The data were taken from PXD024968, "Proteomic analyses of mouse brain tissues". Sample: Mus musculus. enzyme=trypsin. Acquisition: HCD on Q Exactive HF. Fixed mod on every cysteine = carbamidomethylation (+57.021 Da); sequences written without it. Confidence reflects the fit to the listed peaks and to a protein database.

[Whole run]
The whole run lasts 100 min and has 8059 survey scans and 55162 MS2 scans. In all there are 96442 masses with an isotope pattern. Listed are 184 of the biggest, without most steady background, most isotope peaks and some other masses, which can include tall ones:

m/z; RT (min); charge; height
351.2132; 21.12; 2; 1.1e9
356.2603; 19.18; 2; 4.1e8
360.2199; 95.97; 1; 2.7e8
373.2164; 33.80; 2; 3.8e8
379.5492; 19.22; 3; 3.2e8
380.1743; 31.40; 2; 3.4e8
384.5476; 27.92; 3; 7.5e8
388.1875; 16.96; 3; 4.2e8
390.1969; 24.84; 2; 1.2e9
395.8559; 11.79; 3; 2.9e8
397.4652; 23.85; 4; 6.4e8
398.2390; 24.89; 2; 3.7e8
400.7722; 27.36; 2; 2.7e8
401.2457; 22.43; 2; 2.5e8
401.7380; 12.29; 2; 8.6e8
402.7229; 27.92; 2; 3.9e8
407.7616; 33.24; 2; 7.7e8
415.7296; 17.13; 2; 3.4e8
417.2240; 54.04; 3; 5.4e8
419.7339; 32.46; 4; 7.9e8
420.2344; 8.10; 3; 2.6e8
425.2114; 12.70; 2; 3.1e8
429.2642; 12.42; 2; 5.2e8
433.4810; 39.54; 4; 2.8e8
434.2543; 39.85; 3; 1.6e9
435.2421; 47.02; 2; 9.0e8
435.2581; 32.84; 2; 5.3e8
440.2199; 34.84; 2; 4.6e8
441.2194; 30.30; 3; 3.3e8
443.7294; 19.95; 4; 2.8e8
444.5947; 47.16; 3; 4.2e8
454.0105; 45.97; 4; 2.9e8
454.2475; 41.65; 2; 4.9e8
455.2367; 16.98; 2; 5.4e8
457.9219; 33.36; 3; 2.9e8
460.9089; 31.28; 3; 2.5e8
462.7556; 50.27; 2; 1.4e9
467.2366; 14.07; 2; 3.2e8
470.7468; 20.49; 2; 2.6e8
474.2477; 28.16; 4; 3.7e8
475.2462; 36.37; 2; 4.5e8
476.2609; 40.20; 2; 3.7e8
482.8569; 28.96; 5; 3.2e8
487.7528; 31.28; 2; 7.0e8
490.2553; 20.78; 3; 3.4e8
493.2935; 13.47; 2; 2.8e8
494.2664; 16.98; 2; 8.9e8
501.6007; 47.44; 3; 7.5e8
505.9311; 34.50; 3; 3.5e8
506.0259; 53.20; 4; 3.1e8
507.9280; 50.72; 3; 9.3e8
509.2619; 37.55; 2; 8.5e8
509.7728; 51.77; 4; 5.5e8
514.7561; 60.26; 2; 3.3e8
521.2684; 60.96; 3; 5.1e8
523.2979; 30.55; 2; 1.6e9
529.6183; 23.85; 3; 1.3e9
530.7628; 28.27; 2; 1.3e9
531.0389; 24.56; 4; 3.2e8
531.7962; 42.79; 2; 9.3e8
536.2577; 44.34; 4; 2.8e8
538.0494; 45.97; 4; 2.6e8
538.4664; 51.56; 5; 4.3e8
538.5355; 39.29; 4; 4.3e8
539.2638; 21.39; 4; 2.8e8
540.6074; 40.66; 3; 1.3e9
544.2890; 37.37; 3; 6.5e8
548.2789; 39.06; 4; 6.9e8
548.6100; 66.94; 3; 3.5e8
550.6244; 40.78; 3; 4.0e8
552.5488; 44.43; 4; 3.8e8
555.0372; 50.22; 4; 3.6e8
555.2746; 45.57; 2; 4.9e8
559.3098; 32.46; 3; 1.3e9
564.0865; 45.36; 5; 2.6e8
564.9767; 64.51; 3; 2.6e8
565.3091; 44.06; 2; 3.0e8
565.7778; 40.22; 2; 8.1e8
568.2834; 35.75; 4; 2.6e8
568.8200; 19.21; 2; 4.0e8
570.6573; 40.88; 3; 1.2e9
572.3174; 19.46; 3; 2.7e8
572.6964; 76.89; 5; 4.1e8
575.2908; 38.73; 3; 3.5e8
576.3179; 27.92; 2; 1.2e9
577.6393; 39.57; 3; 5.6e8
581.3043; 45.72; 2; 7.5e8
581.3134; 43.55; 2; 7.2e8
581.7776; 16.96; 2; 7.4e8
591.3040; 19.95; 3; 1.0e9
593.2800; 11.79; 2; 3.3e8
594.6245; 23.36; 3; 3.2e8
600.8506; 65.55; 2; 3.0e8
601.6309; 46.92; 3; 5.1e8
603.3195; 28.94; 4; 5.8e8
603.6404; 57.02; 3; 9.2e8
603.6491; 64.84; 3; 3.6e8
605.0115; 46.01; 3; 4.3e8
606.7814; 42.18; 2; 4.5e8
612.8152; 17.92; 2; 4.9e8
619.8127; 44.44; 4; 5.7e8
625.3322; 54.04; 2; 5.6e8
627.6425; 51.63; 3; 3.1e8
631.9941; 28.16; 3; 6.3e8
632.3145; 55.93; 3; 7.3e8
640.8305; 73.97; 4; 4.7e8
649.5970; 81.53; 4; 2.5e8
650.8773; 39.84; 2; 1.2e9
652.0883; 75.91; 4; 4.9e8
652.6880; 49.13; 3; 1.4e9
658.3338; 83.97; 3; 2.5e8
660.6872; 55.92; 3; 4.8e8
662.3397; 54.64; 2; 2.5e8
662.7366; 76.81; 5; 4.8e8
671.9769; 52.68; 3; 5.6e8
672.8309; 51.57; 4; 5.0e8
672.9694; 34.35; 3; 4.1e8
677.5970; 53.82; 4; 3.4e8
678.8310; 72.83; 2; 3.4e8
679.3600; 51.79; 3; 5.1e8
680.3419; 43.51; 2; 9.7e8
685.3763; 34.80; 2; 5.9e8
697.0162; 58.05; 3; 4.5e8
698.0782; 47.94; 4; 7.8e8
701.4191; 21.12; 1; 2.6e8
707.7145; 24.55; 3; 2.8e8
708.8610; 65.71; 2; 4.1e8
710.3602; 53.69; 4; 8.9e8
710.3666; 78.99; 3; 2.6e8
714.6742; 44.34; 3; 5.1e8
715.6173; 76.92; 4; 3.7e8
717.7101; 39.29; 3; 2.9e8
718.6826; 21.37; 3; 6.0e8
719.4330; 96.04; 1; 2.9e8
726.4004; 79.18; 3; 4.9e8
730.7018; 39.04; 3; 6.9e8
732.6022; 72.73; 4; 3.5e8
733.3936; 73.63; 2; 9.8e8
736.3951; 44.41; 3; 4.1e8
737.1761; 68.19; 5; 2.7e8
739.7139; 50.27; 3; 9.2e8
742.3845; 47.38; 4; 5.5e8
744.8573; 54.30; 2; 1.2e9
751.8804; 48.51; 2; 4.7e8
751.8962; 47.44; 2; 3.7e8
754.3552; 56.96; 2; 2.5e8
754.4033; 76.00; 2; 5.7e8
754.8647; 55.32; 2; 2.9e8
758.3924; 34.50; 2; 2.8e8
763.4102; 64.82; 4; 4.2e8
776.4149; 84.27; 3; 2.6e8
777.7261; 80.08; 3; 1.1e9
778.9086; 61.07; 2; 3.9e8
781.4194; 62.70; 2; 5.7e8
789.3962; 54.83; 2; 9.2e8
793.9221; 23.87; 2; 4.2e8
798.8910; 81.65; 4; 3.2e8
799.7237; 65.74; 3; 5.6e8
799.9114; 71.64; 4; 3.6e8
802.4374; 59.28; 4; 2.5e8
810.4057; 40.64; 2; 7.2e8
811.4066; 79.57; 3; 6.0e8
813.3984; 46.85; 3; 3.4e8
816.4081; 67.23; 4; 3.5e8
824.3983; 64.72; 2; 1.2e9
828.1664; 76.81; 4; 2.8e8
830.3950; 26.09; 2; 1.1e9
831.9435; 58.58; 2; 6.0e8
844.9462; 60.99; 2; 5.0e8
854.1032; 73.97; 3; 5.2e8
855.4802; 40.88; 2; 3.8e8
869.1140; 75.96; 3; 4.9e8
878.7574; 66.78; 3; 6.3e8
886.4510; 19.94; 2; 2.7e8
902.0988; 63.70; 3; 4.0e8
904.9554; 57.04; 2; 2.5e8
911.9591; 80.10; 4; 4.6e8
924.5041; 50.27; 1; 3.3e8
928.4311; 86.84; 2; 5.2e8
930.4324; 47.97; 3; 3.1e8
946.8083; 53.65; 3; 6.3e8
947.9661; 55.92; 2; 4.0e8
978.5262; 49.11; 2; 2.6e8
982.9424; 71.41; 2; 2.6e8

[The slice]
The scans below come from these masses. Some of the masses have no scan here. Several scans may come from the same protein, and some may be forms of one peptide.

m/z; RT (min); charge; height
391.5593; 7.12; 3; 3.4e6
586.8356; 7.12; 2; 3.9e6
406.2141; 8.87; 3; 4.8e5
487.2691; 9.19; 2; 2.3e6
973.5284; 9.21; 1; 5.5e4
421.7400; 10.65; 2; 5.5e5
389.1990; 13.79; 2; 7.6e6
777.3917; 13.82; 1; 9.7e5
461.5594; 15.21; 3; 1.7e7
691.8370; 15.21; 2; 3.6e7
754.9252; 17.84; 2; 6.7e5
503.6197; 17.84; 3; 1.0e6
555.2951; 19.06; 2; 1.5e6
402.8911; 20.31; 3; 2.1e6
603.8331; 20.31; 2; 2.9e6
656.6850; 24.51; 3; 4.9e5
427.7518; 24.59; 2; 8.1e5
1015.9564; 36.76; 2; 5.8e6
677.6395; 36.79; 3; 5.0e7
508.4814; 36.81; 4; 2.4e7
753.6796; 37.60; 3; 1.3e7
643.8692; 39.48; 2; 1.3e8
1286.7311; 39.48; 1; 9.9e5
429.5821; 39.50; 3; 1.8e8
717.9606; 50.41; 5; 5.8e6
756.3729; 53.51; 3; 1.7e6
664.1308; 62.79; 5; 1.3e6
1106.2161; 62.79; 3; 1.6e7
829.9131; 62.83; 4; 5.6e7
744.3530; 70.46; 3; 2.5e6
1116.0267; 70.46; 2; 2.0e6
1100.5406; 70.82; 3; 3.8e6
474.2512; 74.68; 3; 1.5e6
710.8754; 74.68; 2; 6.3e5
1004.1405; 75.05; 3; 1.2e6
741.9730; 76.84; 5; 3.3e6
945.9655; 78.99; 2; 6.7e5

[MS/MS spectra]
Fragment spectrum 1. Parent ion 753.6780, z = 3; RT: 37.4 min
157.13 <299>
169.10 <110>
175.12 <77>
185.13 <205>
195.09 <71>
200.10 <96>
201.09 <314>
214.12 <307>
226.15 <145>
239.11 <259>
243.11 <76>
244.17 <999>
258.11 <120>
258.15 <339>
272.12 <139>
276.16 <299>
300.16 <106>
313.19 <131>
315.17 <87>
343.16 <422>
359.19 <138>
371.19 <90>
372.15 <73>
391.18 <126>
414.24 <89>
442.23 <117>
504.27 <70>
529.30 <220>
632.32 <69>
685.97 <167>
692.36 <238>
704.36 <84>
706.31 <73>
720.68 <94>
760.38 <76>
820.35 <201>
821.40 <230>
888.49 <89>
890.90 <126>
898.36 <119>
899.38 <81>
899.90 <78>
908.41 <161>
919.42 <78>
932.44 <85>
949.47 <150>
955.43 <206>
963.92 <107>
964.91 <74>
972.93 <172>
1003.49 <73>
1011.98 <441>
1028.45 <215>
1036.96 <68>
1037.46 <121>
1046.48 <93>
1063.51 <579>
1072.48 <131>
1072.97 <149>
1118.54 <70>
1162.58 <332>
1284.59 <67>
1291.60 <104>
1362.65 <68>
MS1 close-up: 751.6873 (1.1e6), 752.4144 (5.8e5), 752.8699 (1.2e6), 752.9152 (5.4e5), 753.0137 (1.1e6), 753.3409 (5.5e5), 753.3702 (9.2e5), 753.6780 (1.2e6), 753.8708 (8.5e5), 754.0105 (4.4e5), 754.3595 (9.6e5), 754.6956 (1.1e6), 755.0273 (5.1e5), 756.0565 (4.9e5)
Sequences that fit:
1. LAQESTM(ox)DVENDKQQLDEK and a sodium ion in place of a proton (+21.982 Da), position not fixed by the fragments | fairly confident, 90%
Assigned peaks: 258.15 = y(2)-H2O, 276.16 = y(2), 157.13 = a(2), 185.13 = b(2), 313.19 = b(3), 391.18 = y(3), 442.23 = b(4), 888.49 = y(7), 414.24 = a(4), 760.38 = y(6), 964.91 = y(16)-H2O^2, 1003.49 = y(8), 504.27 = y(4), 632.32 = y(5)

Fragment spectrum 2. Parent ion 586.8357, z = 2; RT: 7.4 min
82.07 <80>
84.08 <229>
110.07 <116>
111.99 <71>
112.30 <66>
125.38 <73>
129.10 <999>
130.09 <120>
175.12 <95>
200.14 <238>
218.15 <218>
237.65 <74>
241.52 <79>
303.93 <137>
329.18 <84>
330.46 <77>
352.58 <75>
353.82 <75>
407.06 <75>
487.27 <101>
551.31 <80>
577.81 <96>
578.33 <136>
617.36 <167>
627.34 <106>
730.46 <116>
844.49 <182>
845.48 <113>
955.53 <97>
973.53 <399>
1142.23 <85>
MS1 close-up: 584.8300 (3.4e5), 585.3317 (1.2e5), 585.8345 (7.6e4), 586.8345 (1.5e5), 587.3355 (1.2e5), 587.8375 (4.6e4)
Sequences that fit:
1. AKENLAKAEAK | confident, 99%
Assigned peaks: 129.10 = y(1)-H2O, 973.53 = y(9), 200.14 = b(2), 84.08 = imm(K-NH3), 218.15 = y(2), 844.49 = y(8), 617.36 = y(6), 578.33 = prec-NH3^2, 130.09 = y(1)-NH3, 487.27 = y(9)^2, 955.53 = b(9), 329.18 = b(3)

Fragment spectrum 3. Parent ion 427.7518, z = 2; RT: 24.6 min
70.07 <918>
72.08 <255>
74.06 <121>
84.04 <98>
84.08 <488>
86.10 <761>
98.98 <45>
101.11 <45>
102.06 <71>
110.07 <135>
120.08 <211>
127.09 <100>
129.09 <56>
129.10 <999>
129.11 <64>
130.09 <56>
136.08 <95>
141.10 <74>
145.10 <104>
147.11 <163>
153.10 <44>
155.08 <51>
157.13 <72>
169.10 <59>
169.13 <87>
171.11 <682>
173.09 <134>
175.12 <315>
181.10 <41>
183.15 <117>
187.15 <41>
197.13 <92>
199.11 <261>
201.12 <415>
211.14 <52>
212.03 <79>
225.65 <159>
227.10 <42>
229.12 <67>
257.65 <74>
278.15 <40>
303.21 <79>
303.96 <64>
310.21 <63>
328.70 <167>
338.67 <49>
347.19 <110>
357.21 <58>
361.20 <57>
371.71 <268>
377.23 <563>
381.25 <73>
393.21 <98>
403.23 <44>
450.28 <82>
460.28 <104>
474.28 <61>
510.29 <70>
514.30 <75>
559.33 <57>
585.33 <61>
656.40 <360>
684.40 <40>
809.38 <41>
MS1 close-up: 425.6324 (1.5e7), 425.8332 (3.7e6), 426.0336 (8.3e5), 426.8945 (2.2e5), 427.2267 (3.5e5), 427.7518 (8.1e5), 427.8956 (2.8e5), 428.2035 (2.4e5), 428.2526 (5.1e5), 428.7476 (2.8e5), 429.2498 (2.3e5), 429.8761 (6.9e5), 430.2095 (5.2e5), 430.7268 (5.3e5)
Sequences that fit:
1. TPPVLAEK | confident, 98%
Assigned peaks: 129.10 = y(1)-H2O, 70.07 = imm(P), 86.10 = imm(L/I), 171.11 = a(2), 377.23 = y(7)^2, 84.08 = imm(K-NH3), 656.40 = y(6), 199.11 = b(2), 72.08 = imm(V), 328.70 = y(6)^2, 147.11 = y(1), 74.06 = a(1), 347.19 = y(3), 460.28 = y(4), 84.04 = imm(E-H2O), 197.13 = PV internal, 169.13 = PV-CO internal, 381.25 = PVLA internal, 102.06 = imm(E), 510.29 = PVLAE internal, 310.21 = PVL internal, 130.09 = y(1)-NH3, 101.11 = imm(K), 181.10 = b(2)-H2O

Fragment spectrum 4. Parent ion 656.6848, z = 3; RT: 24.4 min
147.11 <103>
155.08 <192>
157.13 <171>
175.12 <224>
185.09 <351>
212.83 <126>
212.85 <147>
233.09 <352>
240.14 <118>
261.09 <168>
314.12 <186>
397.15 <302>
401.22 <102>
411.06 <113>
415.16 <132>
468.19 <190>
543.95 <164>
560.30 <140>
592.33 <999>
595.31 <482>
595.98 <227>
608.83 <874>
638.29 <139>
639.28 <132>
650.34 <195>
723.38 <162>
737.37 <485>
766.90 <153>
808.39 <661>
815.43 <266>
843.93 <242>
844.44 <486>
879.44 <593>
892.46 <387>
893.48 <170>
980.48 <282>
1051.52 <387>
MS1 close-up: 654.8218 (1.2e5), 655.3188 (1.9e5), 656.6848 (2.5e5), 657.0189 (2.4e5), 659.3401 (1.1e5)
Sequences that fit:
1. ALPGPSTQPPATPTSPHRR | fairly confident, 90%
Assigned peaks: 608.83 = y(11)^2, 844.44 = y(16)^2 M+1, 595.31 = y(17)^3, 892.46 = y(17)^2, 815.43 = y(15)^2, 843.93 = y(16)^2, 175.12 = y(1), 157.13 = a(2), 723.38 = y(13)^2, 766.90 = y(14)^2, 560.30 = y(10)^2

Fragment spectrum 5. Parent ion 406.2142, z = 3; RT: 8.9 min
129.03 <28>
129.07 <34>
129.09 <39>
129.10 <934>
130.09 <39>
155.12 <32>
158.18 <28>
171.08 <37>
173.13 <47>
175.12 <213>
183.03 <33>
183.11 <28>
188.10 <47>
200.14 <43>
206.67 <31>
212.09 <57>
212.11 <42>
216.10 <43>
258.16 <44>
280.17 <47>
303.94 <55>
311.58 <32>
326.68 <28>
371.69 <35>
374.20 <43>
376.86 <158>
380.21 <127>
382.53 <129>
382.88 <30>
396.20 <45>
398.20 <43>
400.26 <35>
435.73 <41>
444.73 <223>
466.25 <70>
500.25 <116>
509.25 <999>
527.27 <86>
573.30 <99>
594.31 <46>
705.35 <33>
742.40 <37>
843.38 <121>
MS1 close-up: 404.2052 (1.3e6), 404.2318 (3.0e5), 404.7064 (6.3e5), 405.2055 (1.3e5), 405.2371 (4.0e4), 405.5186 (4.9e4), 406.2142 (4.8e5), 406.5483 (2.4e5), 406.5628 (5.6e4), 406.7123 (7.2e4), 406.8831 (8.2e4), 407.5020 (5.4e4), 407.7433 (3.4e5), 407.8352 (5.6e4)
Sequences that fit:
1. AKEEAERLDR | confident, 99%
Assigned peaks: 509.25 = y(8)^2, 444.73 = y(7)^2, 175.12 = y(1), 382.53 = y(9)^3, 380.21 = y(6)^2, 500.25 = y(8)-H2O^2, 573.30 = y(9)^2, 280.17 = y(4)^2, 200.14 = b(2), 435.73 = y(7)-H2O^2, 371.69 = y(6)-NH3^2, 183.11 = b(2)-NH3

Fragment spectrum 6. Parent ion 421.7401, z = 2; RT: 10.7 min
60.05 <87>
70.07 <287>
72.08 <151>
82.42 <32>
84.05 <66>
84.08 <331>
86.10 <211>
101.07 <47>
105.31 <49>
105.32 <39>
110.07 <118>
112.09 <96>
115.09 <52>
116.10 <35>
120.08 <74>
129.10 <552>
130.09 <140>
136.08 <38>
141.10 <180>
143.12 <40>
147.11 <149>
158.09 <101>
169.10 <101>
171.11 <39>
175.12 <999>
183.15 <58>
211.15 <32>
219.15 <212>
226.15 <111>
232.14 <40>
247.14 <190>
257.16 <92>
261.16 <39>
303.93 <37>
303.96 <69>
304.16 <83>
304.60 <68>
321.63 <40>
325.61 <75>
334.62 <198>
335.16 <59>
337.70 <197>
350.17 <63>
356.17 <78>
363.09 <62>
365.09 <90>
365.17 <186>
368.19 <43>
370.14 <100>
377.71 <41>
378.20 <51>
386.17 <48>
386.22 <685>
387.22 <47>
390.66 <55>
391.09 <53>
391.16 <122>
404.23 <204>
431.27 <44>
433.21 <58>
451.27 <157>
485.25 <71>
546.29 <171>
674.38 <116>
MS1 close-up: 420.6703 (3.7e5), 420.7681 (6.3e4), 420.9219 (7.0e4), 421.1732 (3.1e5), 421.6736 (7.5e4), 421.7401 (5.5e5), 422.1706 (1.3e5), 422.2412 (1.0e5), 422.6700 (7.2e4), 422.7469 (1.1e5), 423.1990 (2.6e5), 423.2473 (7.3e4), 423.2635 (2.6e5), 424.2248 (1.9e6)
Sequences that fit:
1. APKLEER | confident, 99%
Assigned peaks: 175.12 = y(1), 386.22 = y(6)^2, 84.08 = imm(K-NH3), 70.07 = imm(P), 86.10 = imm(L/I), 337.70 = y(5)^2, 141.10 = a(2), 546.29 = y(4), 674.38 = y(5), 226.15 = PK internal, 158.09 = y(1)-NH3, 169.10 = b(2), 112.09 = imm(R-NH3), 304.16 = y(2), 84.05 = imm(E-H2O), 433.21 = y(3), 377.71 = y(6)-NH3^2, 261.16 = b(5)-H2O^2

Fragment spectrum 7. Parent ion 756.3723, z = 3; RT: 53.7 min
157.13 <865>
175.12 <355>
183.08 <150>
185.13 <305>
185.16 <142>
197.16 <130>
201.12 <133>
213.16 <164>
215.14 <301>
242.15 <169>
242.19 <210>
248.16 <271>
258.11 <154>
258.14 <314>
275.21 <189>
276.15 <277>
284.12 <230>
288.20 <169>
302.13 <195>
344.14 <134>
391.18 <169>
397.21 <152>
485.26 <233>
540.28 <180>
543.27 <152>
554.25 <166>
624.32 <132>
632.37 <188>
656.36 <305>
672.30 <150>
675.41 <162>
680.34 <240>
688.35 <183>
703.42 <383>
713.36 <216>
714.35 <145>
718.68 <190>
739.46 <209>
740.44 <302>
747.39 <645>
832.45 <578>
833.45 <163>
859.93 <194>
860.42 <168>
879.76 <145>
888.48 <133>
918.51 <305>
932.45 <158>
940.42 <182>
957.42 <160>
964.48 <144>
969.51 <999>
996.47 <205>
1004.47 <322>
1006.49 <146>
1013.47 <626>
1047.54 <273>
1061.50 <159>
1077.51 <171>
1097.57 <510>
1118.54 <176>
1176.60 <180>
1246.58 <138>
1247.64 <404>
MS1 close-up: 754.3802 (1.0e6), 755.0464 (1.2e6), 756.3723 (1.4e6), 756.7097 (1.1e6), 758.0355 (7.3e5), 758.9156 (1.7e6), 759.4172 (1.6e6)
Sequences that fit:
1. IKLEQQVDDLEGSLEQEKK plus a calcium ion in place of two protons (+37.947 Da), site not determined | tentative, 40%
Assigned peaks: 1013.47 = y(17)^2, 1004.47 = y(17)-H2O^2, 258.14 = y(4)-NH3^2, 1047.54 = y(9), 242.19 = b(2), 718.68 = y(18)^3, 275.21 = y(2), 1077.51 = y(18)^2, 554.25 = b(9)^2

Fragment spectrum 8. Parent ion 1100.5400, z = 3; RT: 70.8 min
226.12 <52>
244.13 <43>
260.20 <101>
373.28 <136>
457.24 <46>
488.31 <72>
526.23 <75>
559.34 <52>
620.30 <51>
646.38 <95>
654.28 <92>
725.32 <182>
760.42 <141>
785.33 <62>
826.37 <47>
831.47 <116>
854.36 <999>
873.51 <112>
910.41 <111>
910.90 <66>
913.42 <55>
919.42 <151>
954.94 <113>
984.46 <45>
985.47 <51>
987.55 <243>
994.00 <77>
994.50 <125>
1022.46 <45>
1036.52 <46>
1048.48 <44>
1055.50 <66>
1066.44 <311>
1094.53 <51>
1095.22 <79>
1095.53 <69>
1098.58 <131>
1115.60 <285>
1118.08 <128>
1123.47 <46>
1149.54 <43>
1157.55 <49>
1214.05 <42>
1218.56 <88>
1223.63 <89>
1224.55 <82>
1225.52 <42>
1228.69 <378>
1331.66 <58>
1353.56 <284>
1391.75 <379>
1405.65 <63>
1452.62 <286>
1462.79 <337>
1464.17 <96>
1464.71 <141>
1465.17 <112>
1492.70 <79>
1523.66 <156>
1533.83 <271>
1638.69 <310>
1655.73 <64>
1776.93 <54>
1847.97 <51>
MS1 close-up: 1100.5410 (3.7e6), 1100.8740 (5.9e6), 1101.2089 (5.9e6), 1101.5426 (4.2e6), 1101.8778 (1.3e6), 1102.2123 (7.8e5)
Sequences that fit:
1. (pyro)-QREEQAEPDGTEVADKAAYLQNLNSADLLK | confident, 99%
Assigned peaks: 854.36 = b(7), 1391.75 = y(12), 1228.69 = y(11), 1462.79 = y(13), 1066.44 = b(9), 1638.69 = b(15), 1452.62 = b(13), 1115.60 = y(10), 1353.56 = b(12), 1533.83 = y(14), 987.55 = y(9), 725.32 = b(6), 1523.66 = b(14), 919.42 = b(17)^2, 760.42 = y(7), 373.28 = y(3), 1098.58 = y(10)-NH3, 831.47 = y(15)^2, 954.94 = b(18)^2, 873.51 = y(8), 910.41 = b(17)-H2O^2, 260.20 = y(2), 1464.17 = b(27)^2, 646.38 = y(6), 654.28 = b(5), 1223.63 = y(23)^2, 526.23 = b(4), 488.31 = y(4), 910.90 = b(17)-NH3^2, 1776.93 = y(16), 559.34 = y(5), 1094.53 = prec-H2O^3, 1847.97 = y(17), 826.37 = a(7), 1123.47 = b(10), 244.13 = DK internal, 1214.05 = b(22)^2

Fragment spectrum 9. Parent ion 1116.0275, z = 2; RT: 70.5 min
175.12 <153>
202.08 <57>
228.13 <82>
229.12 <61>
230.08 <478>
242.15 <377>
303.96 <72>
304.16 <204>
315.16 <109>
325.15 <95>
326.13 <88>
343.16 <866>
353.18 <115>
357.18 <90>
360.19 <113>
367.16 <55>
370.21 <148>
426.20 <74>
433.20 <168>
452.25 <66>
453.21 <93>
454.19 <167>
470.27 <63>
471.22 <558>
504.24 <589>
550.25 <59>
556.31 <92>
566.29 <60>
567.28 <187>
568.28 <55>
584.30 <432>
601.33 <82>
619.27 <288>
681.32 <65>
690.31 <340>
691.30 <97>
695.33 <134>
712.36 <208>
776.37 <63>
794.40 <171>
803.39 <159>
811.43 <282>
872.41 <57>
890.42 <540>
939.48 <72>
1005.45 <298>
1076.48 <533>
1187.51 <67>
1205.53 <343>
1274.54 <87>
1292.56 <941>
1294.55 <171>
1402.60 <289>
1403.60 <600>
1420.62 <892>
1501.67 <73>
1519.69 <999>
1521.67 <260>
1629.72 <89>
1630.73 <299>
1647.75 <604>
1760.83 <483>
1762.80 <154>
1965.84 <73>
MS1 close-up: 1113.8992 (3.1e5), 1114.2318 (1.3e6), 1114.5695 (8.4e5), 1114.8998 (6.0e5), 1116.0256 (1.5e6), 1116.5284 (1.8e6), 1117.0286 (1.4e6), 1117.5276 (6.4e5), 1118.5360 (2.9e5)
Sequences that fit:
1. NDLQLQVQSEADSLADAEER | confident, 99%
Assigned peaks: 1519.69 = y(14), 1292.56 = y(12), 1420.62 = y(13), 343.16 = b(3), 1647.75 = y(15), 1403.60 = y(13)-NH3, 504.24 = y(4), 471.22 = b(4), 890.42 = y(8), 1076.48 = y(10), 1760.83 = y(16), 230.08 = b(2), 584.30 = b(5), 242.15 = LQ internal, 1205.53 = y(11), 690.31 = y(6), 1630.73 = y(15)-NH3, 1005.45 = y(9), 1402.60 = y(13)-H2O, 619.27 = y(5), 811.43 = b(7), 712.36 = b(6), 304.16 = y(2), 567.28 = b(5)-NH3, 794.40 = b(7)-NH3, 433.20 = y(3), 454.19 = b(4)-NH3, 803.39 = y(7), 175.12 = y(1), 370.21 = QLQ internal, 695.33 = b(6)-NH3, 315.16 = a(3), 325.15 = b(3)-H2O, 453.21 = b(4)-H2O, 556.31 = a(5), 357.18 = DLQ internal, 326.13 = b(3)-NH3, 1274.54 = y(12)-H2O, 228.13 = QV internal, 1501.67 = y(14)-H2O, 1187.51 = y(11)-H2O, 229.12 = DL internal, 566.29 = b(5)-H2O, 202.08 = a(2), 872.41 = y(8)-H2O

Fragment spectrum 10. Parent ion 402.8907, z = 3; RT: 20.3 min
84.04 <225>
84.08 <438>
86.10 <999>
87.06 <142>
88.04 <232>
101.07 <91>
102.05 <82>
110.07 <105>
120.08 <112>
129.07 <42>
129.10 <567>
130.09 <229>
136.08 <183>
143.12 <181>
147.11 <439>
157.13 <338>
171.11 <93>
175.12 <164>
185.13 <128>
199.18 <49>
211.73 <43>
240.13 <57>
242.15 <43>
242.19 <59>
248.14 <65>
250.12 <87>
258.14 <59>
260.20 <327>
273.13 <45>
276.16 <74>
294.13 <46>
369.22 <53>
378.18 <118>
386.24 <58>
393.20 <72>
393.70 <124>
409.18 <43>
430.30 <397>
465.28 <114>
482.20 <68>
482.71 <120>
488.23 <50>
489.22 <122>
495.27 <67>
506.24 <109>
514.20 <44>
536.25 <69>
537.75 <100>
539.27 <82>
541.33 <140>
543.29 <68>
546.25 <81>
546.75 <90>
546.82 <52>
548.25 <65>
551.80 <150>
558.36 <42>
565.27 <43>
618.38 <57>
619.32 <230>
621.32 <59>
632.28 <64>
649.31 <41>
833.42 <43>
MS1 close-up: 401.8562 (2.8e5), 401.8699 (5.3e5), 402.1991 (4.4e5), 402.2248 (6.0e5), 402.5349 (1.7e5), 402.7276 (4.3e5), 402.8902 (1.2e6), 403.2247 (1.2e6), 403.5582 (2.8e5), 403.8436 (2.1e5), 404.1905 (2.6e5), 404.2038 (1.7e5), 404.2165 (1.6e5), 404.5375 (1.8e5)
Sequences that fit:
1. NYRNTQGILK | confident, 99%
Assigned peaks: 86.10 = imm(L/I), 129.10 = y(1)-H2O, 147.11 = y(1), 84.08 = imm(K-NH3), 430.30 = y(4), 260.20 = y(2), 130.09 = y(1)-NH3, 84.04 = imm(Q-NH3), 136.08 = imm(Y), 87.06 = a(1), 541.33 = y(5)-NH3, 465.28 = y(8)^2, 101.07 = imm(Q), 250.12 = a(2), 548.25 = b(4), 632.28 = b(5)-NH3, 242.19 = y(2)-H2O, 546.82 = y(9)^2, 409.18 = b(7)-NH3^2, 558.36 = y(5), 649.31 = b(5)

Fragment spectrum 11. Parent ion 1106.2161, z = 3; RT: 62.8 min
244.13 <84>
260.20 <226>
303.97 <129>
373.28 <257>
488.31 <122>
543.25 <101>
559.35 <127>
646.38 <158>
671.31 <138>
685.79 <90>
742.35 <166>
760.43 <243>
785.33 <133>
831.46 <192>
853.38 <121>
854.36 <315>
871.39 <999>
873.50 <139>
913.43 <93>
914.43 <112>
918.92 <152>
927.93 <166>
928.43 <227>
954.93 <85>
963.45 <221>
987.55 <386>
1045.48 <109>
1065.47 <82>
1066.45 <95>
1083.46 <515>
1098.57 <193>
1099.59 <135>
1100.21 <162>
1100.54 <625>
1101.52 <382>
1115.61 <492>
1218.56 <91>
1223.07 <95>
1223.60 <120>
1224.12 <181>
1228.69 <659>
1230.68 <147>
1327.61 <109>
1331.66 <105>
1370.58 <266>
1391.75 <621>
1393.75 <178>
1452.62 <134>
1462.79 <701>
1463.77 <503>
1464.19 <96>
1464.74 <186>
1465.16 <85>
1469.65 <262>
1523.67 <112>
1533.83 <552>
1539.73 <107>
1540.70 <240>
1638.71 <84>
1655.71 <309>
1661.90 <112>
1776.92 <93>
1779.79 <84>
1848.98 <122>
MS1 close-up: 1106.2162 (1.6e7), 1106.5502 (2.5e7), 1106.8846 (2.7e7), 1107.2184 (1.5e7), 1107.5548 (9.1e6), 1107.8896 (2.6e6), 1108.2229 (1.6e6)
Relative to scan 8, this peptide measures about 17.03 Da heavier. The peaks in common include that scan's y(8), y(9), y(10), y(11), y(12), y(13), y(14) and y(15)^2. Shifted by that mass: that scan's b(4) to 543.25, b(5) to 671.31, b(6) to 742.35, b(7) to 871.39, b(9) to 1083.46.
Sequences that fit:
1. QREEQAEPDGTEVADKAAYLQNLNSADLLK | confident, 99%
Assigned peaks: 871.39 = b(7), 1462.79 = y(13), 1228.69 = y(11), 1100.54 = prec-NH3^3, 1391.75 = y(12), 1533.83 = y(14), 1083.46 = b(9), 1115.61 = y(10), 987.55 = y(9), 1101.52 = b(20)^2, 854.36 = b(7)-NH3, 1655.71 = b(15), 1370.58 = b(12), 1469.65 = b(13), 373.28 = y(3), 760.43 = y(7), 1540.70 = b(14), 928.43 = b(17)^2 M+1, 260.20 = y(2), 963.45 = b(18)^2, 1098.57 = y(10)-NH3, 831.46 = y(15)^2, 927.93 = b(17)^2, 742.35 = b(6), 1100.21 = prec-H2O^3, 646.38 = y(6), 918.92 = b(17)-H2O^2, 873.50 = y(8), 671.31 = b(5), 1452.62 = b(13)-NH3, 559.35 = y(5), 488.31 = y(4), 853.38 = b(7)-H2O, 1523.67 = b(14)-NH3, 1327.61 = b(24)-NH3^2, 543.25 = b(4), 685.79 = b(12)^2, 954.93 = b(18)-NH3^2, 244.13 = DK internal, 1065.47 = b(9)-H2O

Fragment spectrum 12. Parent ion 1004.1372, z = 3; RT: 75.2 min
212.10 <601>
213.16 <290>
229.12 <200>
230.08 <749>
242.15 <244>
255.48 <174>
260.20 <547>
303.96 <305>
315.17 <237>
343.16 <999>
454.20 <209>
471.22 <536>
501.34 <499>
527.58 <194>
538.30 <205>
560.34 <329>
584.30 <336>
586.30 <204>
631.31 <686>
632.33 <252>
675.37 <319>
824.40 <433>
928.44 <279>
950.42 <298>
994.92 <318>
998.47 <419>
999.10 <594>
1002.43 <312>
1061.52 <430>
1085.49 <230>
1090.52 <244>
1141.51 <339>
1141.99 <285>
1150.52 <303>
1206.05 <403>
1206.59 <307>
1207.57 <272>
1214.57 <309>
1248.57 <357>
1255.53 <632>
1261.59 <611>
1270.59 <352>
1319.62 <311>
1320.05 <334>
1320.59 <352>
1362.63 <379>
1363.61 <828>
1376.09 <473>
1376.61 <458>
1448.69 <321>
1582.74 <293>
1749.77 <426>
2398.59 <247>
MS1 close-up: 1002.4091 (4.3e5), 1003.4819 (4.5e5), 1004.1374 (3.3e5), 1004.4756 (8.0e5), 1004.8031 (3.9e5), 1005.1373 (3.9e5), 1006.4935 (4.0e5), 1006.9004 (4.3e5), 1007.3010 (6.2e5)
Sequences that fit:
1. NDLQLQVQSEADSLADAEERCDQLIK with a sodium ion in place of a proton (+21.982 Da) (unlocalised) | tentative, 40%
Assigned peaks: 343.16 = b(3), 1363.61 = b(12), 230.08 = b(2), 631.31 = y(10)^2, 1255.53 = b(22)^2, 1261.59 = y(22)-H2O^2, 260.20 = y(2), 471.22 = b(4), 501.34 = y(4), 1376.09 = b(24)^2, 824.40 = y(14)^2, 1061.52 = y(8), 1749.77 = b(16), 998.47 = prec-NH3^3, 1248.57 = b(11), 1270.59 = y(22)^2, 1141.51 = y(20)-NH3^2, 584.30 = b(5), 1448.69 = y(25)^2, 242.15 = LQ internal, 315.17 = a(3), 454.20 = b(4)-NH3, 229.12 = DL internal

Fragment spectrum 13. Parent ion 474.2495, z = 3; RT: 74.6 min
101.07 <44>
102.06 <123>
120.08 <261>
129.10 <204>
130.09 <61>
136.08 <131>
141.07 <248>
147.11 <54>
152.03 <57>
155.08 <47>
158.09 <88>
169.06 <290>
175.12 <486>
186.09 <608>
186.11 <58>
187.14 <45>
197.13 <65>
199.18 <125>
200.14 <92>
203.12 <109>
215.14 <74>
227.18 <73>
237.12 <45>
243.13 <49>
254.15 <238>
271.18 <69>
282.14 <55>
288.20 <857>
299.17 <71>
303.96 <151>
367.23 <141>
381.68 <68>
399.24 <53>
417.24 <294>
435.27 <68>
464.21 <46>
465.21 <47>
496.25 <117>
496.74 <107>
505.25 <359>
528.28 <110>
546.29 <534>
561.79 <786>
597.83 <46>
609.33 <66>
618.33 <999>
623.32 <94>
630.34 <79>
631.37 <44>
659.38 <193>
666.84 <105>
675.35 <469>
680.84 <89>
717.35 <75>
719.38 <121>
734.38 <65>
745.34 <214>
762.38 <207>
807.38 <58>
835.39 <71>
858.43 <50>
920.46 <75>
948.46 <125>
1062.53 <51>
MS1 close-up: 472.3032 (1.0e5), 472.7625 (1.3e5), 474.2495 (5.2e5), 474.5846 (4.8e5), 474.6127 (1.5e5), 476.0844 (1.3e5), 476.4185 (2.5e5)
Sequences that fit:
1. ANLLQAEIEELR with a sodium ion in place of a proton (+21.982 Da); the site is not settled | fairly confident, 90%
Assigned peaks: 618.33 = y(10)^2, 288.20 = y(2), 561.79 = y(9)^2, 186.09 = b(2), 546.29 = y(4), 175.12 = y(1), 675.35 = y(11)^2, 505.25 = y(8)^2, 417.24 = y(3), 169.06 = b(2)-NH3, 745.34 = b(7)-NH3, 762.38 = b(7), 659.38 = y(5), 199.18 = LL-CO internal, 102.06 = imm(E), 496.25 = y(8)-H2O^2, 528.28 = y(4)-H2O, 496.74 = y(8)-NH3^2, 666.84 = y(11)-NH3^2, 158.09 = a(2), 215.14 = IE-CO internal, 227.18 = LL internal, 299.17 = b(3), 271.18 = a(3), 609.33 = y(10)-H2O^2, 734.38 = a(7), 282.14 = b(3)-NH3, 399.24 = y(3)-H2O, 858.43 = b(8)-NH3, 243.13 = IE internal, 464.21 = LQAE(na) internal, 101.07 = imm(Q)

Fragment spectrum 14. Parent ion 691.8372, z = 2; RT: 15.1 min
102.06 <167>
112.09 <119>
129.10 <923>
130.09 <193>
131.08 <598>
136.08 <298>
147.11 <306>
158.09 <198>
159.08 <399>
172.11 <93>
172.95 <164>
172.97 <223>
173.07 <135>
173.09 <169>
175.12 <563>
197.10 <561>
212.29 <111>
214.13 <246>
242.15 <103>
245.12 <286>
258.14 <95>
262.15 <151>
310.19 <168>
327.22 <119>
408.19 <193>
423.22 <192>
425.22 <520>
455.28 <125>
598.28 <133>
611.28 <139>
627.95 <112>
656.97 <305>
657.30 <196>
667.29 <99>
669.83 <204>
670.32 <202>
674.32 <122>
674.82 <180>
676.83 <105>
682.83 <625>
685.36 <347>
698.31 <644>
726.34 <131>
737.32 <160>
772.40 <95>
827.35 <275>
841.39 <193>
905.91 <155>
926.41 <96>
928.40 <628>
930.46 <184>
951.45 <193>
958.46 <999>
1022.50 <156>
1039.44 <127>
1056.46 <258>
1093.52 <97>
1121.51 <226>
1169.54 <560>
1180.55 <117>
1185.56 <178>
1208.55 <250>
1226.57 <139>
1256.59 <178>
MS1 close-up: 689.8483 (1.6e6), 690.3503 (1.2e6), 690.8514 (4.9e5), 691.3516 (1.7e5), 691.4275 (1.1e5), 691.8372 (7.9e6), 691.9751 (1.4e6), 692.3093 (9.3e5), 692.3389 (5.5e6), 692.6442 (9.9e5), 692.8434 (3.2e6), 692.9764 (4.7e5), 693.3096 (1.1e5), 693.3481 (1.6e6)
Sequences that fit:
1. GRLQTESGEYSR | confident, 99%
Assigned peaks: 958.46 = b(9), 698.31 = y(6), 928.40 = y(8), 682.83 = prec-H2O^2, 175.12 = y(1), 197.10 = b(2)-NH3, 1169.54 = y(10), 425.22 = y(3), 685.36 = b(6), 136.08 = imm(Y), 245.12 = y(2)-NH3, 827.35 = y(7), 1056.46 = y(9), 1208.55 = b(11), 214.13 = b(2), 1121.51 = b(10), 158.09 = y(1)-NH3, 408.19 = y(3)-NH3, 310.19 = b(3)-NH3, 102.06 = imm(E), 262.15 = y(2), 611.28 = y(5), 1039.44 = y(9)-NH3, 455.28 = b(4), 327.22 = b(3), 112.09 = imm(R-NH3), 242.15 = LQ internal, 772.40 = b(7)

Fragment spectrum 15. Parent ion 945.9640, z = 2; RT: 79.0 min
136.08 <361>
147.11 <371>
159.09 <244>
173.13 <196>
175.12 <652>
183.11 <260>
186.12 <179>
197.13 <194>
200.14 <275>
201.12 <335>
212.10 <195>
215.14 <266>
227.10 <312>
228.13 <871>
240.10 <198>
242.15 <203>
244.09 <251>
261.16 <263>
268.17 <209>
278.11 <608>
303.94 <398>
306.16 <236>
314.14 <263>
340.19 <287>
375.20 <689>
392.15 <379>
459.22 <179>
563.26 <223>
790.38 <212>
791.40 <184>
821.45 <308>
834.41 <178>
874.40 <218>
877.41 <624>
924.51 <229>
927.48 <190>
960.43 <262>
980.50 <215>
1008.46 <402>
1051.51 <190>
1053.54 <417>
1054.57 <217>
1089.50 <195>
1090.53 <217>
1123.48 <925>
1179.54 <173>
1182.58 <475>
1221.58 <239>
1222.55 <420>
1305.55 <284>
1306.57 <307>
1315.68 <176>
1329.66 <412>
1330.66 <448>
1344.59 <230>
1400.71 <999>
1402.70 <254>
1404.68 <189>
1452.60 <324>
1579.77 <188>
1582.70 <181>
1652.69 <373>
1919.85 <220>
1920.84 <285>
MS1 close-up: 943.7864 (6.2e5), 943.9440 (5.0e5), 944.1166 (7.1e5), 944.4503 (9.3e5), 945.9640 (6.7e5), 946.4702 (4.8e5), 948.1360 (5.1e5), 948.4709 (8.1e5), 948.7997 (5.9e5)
Sequences that fit:
1. NYNVAFEETTFLSLSR | confident, 99%
Assigned peaks: 1400.71 = y(12), 175.12 = y(1), 278.11 = b(2), 1182.58 = y(10), 1330.66 = y(11) M+1, 1053.54 = y(9), 1329.66 = y(11), 392.15 = b(3), 136.08 = imm(Y), 924.51 = y(8)

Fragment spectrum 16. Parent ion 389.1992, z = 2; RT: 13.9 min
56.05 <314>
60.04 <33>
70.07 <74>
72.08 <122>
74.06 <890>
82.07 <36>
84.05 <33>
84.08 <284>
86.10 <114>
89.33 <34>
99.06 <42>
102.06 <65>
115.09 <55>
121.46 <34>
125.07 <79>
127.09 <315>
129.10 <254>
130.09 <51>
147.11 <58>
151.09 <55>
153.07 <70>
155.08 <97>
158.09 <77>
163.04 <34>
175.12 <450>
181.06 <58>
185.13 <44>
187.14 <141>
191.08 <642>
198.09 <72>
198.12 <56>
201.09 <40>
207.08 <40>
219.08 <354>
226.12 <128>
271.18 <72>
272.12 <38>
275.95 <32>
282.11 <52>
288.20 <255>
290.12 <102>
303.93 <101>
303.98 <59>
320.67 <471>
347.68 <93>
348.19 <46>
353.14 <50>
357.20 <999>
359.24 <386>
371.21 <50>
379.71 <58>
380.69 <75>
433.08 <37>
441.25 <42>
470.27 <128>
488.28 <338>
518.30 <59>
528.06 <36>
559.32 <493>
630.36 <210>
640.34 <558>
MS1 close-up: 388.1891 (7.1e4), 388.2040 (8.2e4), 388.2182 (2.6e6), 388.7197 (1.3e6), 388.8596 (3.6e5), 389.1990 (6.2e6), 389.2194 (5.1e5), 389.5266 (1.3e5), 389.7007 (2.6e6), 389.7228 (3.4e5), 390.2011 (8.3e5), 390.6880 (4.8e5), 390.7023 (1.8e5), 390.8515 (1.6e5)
Sequences that fit:
1. M(ox)AAEALR | confident, 99%
Assigned peaks: 357.20 = prec-CH4SO^2, 191.08 = a(2), 559.32 = y(5), 175.12 = y(1), 359.24 = y(3), 219.08 = b(2), 488.28 = y(4), 288.20 = y(2), 630.36 = y(6), 226.12 = b(3)-CH4SO, 470.27 = y(4)-H2O, 86.10 = imm(L/I), 290.12 = b(3), 155.08 = b(2)-CH4SO, 158.09 = y(1)-NH3, 380.69 = prec-NH3^2, 271.18 = y(2)-NH3, 102.06 = imm(E), 272.12 = AAE internal, 84.05 = imm(E-H2O)

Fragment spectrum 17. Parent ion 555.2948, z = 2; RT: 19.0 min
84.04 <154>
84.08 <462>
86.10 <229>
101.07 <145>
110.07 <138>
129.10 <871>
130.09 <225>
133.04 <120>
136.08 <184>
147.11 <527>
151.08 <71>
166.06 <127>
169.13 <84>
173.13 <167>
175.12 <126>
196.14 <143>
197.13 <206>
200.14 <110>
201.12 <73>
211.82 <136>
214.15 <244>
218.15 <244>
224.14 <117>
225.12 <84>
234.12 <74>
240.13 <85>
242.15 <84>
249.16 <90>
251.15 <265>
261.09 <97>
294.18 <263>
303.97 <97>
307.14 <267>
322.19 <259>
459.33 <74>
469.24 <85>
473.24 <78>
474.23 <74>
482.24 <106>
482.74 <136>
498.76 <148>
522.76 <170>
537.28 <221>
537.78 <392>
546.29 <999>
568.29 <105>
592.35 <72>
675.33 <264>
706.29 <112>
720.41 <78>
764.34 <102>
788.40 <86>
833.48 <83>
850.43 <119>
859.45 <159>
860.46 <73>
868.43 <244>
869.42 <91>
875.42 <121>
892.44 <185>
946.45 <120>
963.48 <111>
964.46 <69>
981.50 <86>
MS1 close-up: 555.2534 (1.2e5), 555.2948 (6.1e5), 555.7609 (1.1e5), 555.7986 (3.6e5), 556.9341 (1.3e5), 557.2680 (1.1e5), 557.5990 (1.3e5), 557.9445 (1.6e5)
Sequences that fit:
1. QLEEEIKAK, carrying a sodium ion in place of a proton (+21.982 Da) at an undetermined site | fairly confident, 90%
Assigned peaks: 546.29 = prec-H2O^2, 129.10 = y(1)-H2O, 147.11 = y(1), 84.08 = imm(K-NH3), 868.43 = y(7), 218.15 = y(2), 214.15 = a(2), 86.10 = imm(L/I), 130.09 = y(1)-NH3, 892.44 = b(7), 84.04 = imm(E-H2O), 101.07 = a(1), 875.42 = b(7)-NH3, 946.45 = b(8)-NH3, 850.43 = y(7)-H2O, 224.14 = b(2)-H2O, 963.48 = b(8), 200.14 = y(2)-H2O, 482.24 = b(8)^2, 764.34 = b(6), 981.50 = y(8), 242.15 = b(2), 225.12 = b(2)-NH3, 473.24 = b(8)-H2O^2, 459.33 = y(4), 201.12 = y(2)-NH3, 592.35 = y(5)-H2O

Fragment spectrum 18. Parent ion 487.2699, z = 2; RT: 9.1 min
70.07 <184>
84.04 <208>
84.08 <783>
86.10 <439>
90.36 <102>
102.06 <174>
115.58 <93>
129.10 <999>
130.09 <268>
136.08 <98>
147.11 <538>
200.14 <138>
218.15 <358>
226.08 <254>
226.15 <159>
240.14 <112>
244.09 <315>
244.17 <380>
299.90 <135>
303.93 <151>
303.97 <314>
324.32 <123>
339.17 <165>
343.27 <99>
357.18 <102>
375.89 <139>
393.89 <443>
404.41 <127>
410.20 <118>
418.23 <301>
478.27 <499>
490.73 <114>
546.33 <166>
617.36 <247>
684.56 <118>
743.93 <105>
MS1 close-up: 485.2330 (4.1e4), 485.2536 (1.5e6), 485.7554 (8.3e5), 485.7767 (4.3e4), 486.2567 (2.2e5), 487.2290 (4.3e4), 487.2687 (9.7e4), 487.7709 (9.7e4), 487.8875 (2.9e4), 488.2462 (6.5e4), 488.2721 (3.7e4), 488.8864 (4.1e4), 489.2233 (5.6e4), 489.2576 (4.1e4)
Sequences that fit:
1. ENLAKAEAK | confident, 99%
Assigned peaks: 129.10 = y(1)-H2O, 84.08 = imm(K-NH3), 147.11 = y(1), 478.27 = prec-H2O^2, 86.10 = imm(L/I), 218.15 = y(2), 244.09 = b(2), 418.23 = y(4), 130.09 = y(1)-NH3, 226.08 = b(2)-H2O, 617.36 = y(6), 84.04 = imm(E-H2O), 102.06 = a(1), 546.33 = y(5), 339.17 = b(3)-H2O, 200.14 = y(2)-H2O, 410.20 = b(4)-H2O, 357.18 = b(3)

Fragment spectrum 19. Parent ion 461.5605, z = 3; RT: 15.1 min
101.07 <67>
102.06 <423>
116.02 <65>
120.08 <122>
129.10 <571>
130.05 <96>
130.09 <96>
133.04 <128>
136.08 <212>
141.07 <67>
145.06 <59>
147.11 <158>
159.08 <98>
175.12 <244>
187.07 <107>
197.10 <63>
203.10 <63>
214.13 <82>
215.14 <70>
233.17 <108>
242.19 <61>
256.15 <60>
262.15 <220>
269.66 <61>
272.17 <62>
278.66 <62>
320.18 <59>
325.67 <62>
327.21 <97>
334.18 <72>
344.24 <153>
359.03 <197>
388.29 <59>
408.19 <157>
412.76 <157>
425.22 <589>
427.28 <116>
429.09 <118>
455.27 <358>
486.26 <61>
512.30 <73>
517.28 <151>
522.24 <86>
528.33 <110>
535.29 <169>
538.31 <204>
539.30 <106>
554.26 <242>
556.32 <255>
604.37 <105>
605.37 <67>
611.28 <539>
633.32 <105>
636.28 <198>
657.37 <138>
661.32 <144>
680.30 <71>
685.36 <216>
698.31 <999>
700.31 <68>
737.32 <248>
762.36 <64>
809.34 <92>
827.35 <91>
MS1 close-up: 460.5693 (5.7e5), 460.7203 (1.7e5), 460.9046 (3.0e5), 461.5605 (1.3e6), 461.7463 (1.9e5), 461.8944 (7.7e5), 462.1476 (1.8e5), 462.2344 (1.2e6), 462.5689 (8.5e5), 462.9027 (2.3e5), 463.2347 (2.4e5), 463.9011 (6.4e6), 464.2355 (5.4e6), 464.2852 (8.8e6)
The same neutral mass as scan 14, in a different charge state and at about the same time. Recurring here: scan 14's b(4), b(6), y(1), y(2), y(3), y(5), y(6) and y(7).
Sequences that fit:
1. GRLQTESGEYSR | confident, 99%
Assigned peaks: 698.31 = y(6), 425.22 = y(3), 611.28 = y(5), 102.06 = imm(E), 455.27 = b(4), 556.32 = b(5), 175.12 = y(1), 554.26 = y(4), 262.15 = y(2), 685.36 = b(6), 136.08 = imm(Y), 538.31 = b(5)-H2O, 408.19 = y(3)-NH3, 657.37 = a(6), 427.28 = a(4), 528.33 = a(5), 187.07 = GE internal, 159.08 = GE-CO internal, 327.21 = b(3), 809.34 = y(7)-H2O, 827.35 = y(7), 214.13 = b(2), 334.18 = b(6)-H2O^2, 680.30 = y(6)-H2O, 101.07 = imm(Q), 197.10 = b(2)-NH3, 278.66 = b(5)^2, 269.66 = b(5)-H2O^2, 145.06 = SG internal

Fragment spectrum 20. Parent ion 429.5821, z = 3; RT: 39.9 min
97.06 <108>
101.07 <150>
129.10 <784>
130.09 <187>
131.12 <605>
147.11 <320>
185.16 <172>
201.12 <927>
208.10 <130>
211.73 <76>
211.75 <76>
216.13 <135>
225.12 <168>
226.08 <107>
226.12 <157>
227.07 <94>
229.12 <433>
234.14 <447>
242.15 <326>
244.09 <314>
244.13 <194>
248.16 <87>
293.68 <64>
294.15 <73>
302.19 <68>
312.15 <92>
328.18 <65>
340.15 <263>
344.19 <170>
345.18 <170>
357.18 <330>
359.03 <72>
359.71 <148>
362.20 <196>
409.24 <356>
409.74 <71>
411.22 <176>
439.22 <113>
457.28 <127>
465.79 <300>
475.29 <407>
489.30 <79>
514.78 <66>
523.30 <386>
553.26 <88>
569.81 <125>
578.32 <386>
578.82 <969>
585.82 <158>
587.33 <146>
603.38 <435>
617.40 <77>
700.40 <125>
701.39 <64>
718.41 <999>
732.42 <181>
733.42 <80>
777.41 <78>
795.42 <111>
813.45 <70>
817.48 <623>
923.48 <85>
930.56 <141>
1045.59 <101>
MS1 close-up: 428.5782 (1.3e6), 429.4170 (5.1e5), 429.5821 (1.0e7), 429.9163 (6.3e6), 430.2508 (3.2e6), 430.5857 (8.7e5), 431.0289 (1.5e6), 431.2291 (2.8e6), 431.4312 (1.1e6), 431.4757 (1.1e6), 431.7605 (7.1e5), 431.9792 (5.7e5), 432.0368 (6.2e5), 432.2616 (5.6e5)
Sequences that fit:
1. LQDLVDKLQSK | confident, 99%
Assigned peaks: 718.41 = y(6), 578.82 = y(10)-NH3^2, 201.12 = DL-CO internal, 129.10 = y(1)-H2O, 817.48 = y(7), 234.14 = y(2), 603.38 = y(5), 229.12 = DL internal, 475.29 = y(4), 523.30 = y(9)^2, 578.32 = y(10)-H2O^2, 409.24 = y(7)^2, 357.18 = b(3), 242.15 = b(2), 147.11 = y(1), 244.09 = QD internal, 465.79 = y(8)^2, 340.15 = b(3)-NH3, 362.20 = y(3), 130.09 = y(1)-NH3, 344.19 = y(3)-H2O, 345.18 = y(3)-NH3, 225.12 = b(2)-NH3, 101.07 = imm(Q), 359.71 = y(6)^2, 587.33 = y(10)^2, 930.56 = y(8), 216.13 = y(2)-H2O, 457.28 = y(4)-H2O, 700.40 = y(6)-H2O, 795.42 = b(7)-NH3, 1045.59 = y(9), 302.19 = y(5)^2, 514.78 = y(9)-NH3^2, 701.39 = y(6)-NH3, 293.68 = y(5)-NH3^2

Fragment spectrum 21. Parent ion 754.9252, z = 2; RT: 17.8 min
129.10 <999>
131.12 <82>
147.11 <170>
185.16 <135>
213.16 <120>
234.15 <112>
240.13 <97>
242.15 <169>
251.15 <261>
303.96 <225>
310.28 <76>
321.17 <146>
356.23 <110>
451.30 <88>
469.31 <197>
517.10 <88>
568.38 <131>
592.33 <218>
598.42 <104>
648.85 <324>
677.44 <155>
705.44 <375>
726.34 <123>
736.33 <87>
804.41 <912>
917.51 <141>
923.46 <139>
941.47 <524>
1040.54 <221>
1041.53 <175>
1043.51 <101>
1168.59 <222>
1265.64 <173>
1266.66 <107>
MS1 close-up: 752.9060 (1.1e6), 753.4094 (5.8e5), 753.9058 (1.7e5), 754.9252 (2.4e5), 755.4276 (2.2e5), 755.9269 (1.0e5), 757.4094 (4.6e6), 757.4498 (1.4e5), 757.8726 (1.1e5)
Sequences that fit:
1. VLKQVHPDTGISSK | confident, 99%
Assigned peaks: 129.10 = y(1)-H2O, 804.41 = y(8), 941.47 = y(9), 705.44 = b(6), 648.85 = y(12)^2, 1168.59 = y(11), 1040.54 = y(10), 592.33 = y(6), 469.31 = b(4), 147.11 = y(1), 677.44 = a(6), 321.17 = y(3), 917.51 = b(8), 923.46 = y(9)-H2O, 185.16 = a(2), 568.38 = b(5), 213.16 = b(2), 234.15 = y(2), 356.23 = KQV internal, 451.30 = b(4)-H2O

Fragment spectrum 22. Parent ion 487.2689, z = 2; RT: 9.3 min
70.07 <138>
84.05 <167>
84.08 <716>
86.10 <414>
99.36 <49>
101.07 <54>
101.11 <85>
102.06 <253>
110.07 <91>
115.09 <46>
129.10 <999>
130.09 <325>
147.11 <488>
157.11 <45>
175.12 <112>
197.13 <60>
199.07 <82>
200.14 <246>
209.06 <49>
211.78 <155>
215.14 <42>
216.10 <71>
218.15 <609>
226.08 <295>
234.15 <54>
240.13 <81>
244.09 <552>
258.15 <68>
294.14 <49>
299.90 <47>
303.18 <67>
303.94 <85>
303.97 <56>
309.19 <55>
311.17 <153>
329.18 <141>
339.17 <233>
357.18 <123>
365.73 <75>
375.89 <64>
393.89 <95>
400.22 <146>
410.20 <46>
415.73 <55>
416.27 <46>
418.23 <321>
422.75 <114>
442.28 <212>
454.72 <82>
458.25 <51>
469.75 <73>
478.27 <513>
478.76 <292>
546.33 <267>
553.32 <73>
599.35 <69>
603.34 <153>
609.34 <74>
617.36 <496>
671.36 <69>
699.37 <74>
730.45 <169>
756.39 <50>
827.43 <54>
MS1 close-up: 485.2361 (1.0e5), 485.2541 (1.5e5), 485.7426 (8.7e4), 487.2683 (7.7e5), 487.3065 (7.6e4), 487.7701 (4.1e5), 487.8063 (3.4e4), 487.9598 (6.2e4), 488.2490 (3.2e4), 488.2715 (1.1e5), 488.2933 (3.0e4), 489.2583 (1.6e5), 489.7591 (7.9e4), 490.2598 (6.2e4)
The same precursor as scan 18 and at about the same time. The peaks in common include that scan's b(2), b(3), y(1), y(2), y(4), y(5) and y(6).
Sequences that fit:
1. ENLAKAEAK | confident, 99%
Assigned peaks: 129.10 = y(1)-H2O, 84.08 = imm(K-NH3), 218.15 = y(2), 244.09 = b(2), 478.27 = prec-H2O^2, 617.36 = y(6), 147.11 = y(1), 86.10 = imm(L/I), 130.09 = y(1)-NH3, 418.23 = y(4), 226.08 = b(2)-H2O, 478.76 = prec-NH3^2, 546.33 = y(5), 102.06 = a(1), 200.14 = y(2)-H2O, 339.17 = b(3)-H2O, 730.45 = y(7), 84.05 = imm(E-H2O), 400.22 = y(4)-H2O, 329.18 = a(3), 357.18 = b(3), 422.75 = y(8)^2, 101.11 = imm(K), 365.73 = y(7)^2, 609.34 = b(6)-H2O, 216.10 = a(2), 599.35 = y(6)-H2O, 309.19 = y(6)^2, 827.43 = b(8), 756.39 = b(7), 410.20 = b(4)-H2O

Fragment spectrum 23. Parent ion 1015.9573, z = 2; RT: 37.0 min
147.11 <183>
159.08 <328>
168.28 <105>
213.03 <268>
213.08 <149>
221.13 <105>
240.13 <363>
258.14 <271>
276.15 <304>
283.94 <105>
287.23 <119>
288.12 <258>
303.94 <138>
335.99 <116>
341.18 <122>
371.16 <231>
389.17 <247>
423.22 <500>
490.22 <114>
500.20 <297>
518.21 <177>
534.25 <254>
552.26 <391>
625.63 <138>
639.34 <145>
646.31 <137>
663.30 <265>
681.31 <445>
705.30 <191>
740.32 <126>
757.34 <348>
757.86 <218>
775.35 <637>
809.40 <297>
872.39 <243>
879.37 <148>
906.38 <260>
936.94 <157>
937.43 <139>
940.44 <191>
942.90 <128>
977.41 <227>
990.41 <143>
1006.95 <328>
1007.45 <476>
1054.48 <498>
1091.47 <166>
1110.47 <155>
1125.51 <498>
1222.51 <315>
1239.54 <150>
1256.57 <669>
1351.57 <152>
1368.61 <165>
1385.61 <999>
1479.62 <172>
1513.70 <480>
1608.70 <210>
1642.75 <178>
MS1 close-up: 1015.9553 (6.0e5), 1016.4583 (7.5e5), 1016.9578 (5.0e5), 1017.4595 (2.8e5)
Sequences that fit:
1. SAETEKEMANMKEEFEK | confident, 99%
Assigned peaks: 1385.61 = y(11), 1256.57 = y(10), 775.35 = b(7), 423.22 = y(3), 1054.48 = y(8), 1125.51 = y(9), 1513.70 = y(12), 1007.45 = prec-NH3^2, 681.31 = y(5), 552.26 = y(4), 757.34 = b(7)-H2O, 1006.95 = prec-H2O^2, 159.08 = b(2), 1222.51 = b(11), 276.15 = y(2), 500.20 = b(5)-H2O, 809.40 = y(6), 258.14 = y(2)-H2O, 663.30 = y(5)-H2O, 906.38 = b(8), 288.12 = b(3), 534.25 = y(4)-H2O, 389.17 = b(4), 872.39 = y(14)^2, 371.16 = b(4)-H2O, 977.41 = b(9), 1608.70 = b(14), 940.44 = y(7), 147.11 = y(1), 1642.75 = y(13), 518.21 = b(5), 1479.62 = b(13), 1091.47 = b(10), 1239.54 = y(10)-NH3, 646.31 = b(6), 942.90 = b(16)^2, 740.32 = b(13)^2

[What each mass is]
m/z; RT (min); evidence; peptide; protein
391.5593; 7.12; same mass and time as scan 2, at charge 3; AKENLAKAEAK; Myh1
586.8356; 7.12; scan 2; AKENLAKAEAK; Myh1
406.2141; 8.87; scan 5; AKEEAERLDR; Rdx
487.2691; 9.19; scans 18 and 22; ENLAKAEAK; Myh1
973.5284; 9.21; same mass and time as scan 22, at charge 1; ENLAKAEAK; Myh1
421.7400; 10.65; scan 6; APKLEER; Glrx3
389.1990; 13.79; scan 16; M(ox)AAEALR; Myh1 (or a close relative)
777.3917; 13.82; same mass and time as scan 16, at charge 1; M(ox)AAEALR; Myh1 (or a close relative)
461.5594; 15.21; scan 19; GRLQTESGEYSR; Myh1
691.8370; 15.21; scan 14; GRLQTESGEYSR; Myh1
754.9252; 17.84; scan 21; VLKQVHPDTGISSK; H2bc4 (or a close relative)
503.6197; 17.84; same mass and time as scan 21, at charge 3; VLKQVHPDTGISSK; H2bc4 (or a close relative)
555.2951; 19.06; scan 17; QLEEEIKAK with a sodium ion in place of a proton (+21.982 Da); the site is not settled; Myh1
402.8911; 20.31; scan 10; NYRNTQGILK; Myh1 (or a close relative)
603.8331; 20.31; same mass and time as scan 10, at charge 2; NYRNTQGILK; Myh1 (or a close relative)
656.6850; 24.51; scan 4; ALPGPSTQPPATPTSPHRR; Speg
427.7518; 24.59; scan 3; TPPVLAEK; Speg
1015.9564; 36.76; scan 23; SAETEKEMANMKEEFEK; Myh1
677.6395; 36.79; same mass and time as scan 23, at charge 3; SAETEKEMANMKEEFEK; Myh1
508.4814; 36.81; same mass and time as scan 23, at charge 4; SAETEKEMANMKEEFEK; Myh1
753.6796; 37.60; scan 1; LAQESTM(ox)DVENDKQQLDEK and a sodium ion in place of a proton (+21.982 Da), position not fixed by the fragments; Myh1
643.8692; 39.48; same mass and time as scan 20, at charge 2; LQDLVDKLQSK; Myh1
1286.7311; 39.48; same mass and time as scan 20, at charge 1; LQDLVDKLQSK; Myh1
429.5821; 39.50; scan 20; LQDLVDKLQSK; Myh1
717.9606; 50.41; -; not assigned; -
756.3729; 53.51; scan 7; IKLEQQVDDLEGSLEQEKK with a calcium ion in place of two protons (+37.947 Da) (unlocalised) (only a guess); Myh1 (or a close relative), if the peptide is right
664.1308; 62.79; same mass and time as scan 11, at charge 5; QREEQAEPDGTEVADKAAYLQNLNSADLLK; Myh1
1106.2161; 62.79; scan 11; QREEQAEPDGTEVADKAAYLQNLNSADLLK; Myh1
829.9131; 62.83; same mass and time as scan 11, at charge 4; QREEQAEPDGTEVADKAAYLQNLNSADLLK; Myh1
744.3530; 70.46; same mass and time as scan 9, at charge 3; NDLQLQVQSEADSLADAEER; Myh1 (or a close relative)
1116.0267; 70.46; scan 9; NDLQLQVQSEADSLADAEER; Myh1 (or a close relative)
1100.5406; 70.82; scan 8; (pyro)-QREEQAEPDGTEVADKAAYLQNLNSADLLK; Myh1
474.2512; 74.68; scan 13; ANLLQAEIEELR plus a sodium ion in place of a proton (+21.982 Da), site not determined; Myh1 (or a close relative)
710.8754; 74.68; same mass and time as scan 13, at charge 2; ANLLQAEIEELR and a sodium ion in place of a proton (+21.982 Da), position not fixed by the fragments; Myh1 (or a close relative)
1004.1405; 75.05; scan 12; NDLQLQVQSEADSLADAEERCDQLIK with a sodium ion in place of a proton (+21.982 Da) (unlocalised) (only a guess); Myh1, if the peptide is right
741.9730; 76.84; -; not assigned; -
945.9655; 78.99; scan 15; NYNVAFEETTFLSLSR; Speg

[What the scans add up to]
- Scans 1, 2, 8, 9, 10, 11, 13, 14, 16, 17, 18, 19, 20, 22 and 23: 12 peptides of Myosin-1 (Myh1, Q5SX40). These scans cover residues 371-400, 849-876, 892-911, 1068-1086, 1285-1296, 1325-1333, 1642-1658, 1685-1696 and 1871-1881 of its 1942 residues. 4 of the peptides could also come from a close relative. Scans 7 and 12 may belong here too.
- Scans 3, 4 and 15: 3 peptides of Striated muscle-specific serine/threonine-protein kinase (Speg, Q62407). These scans cover residues 323-341, 1816-1831 and 2303-2310 of its 3262 residues.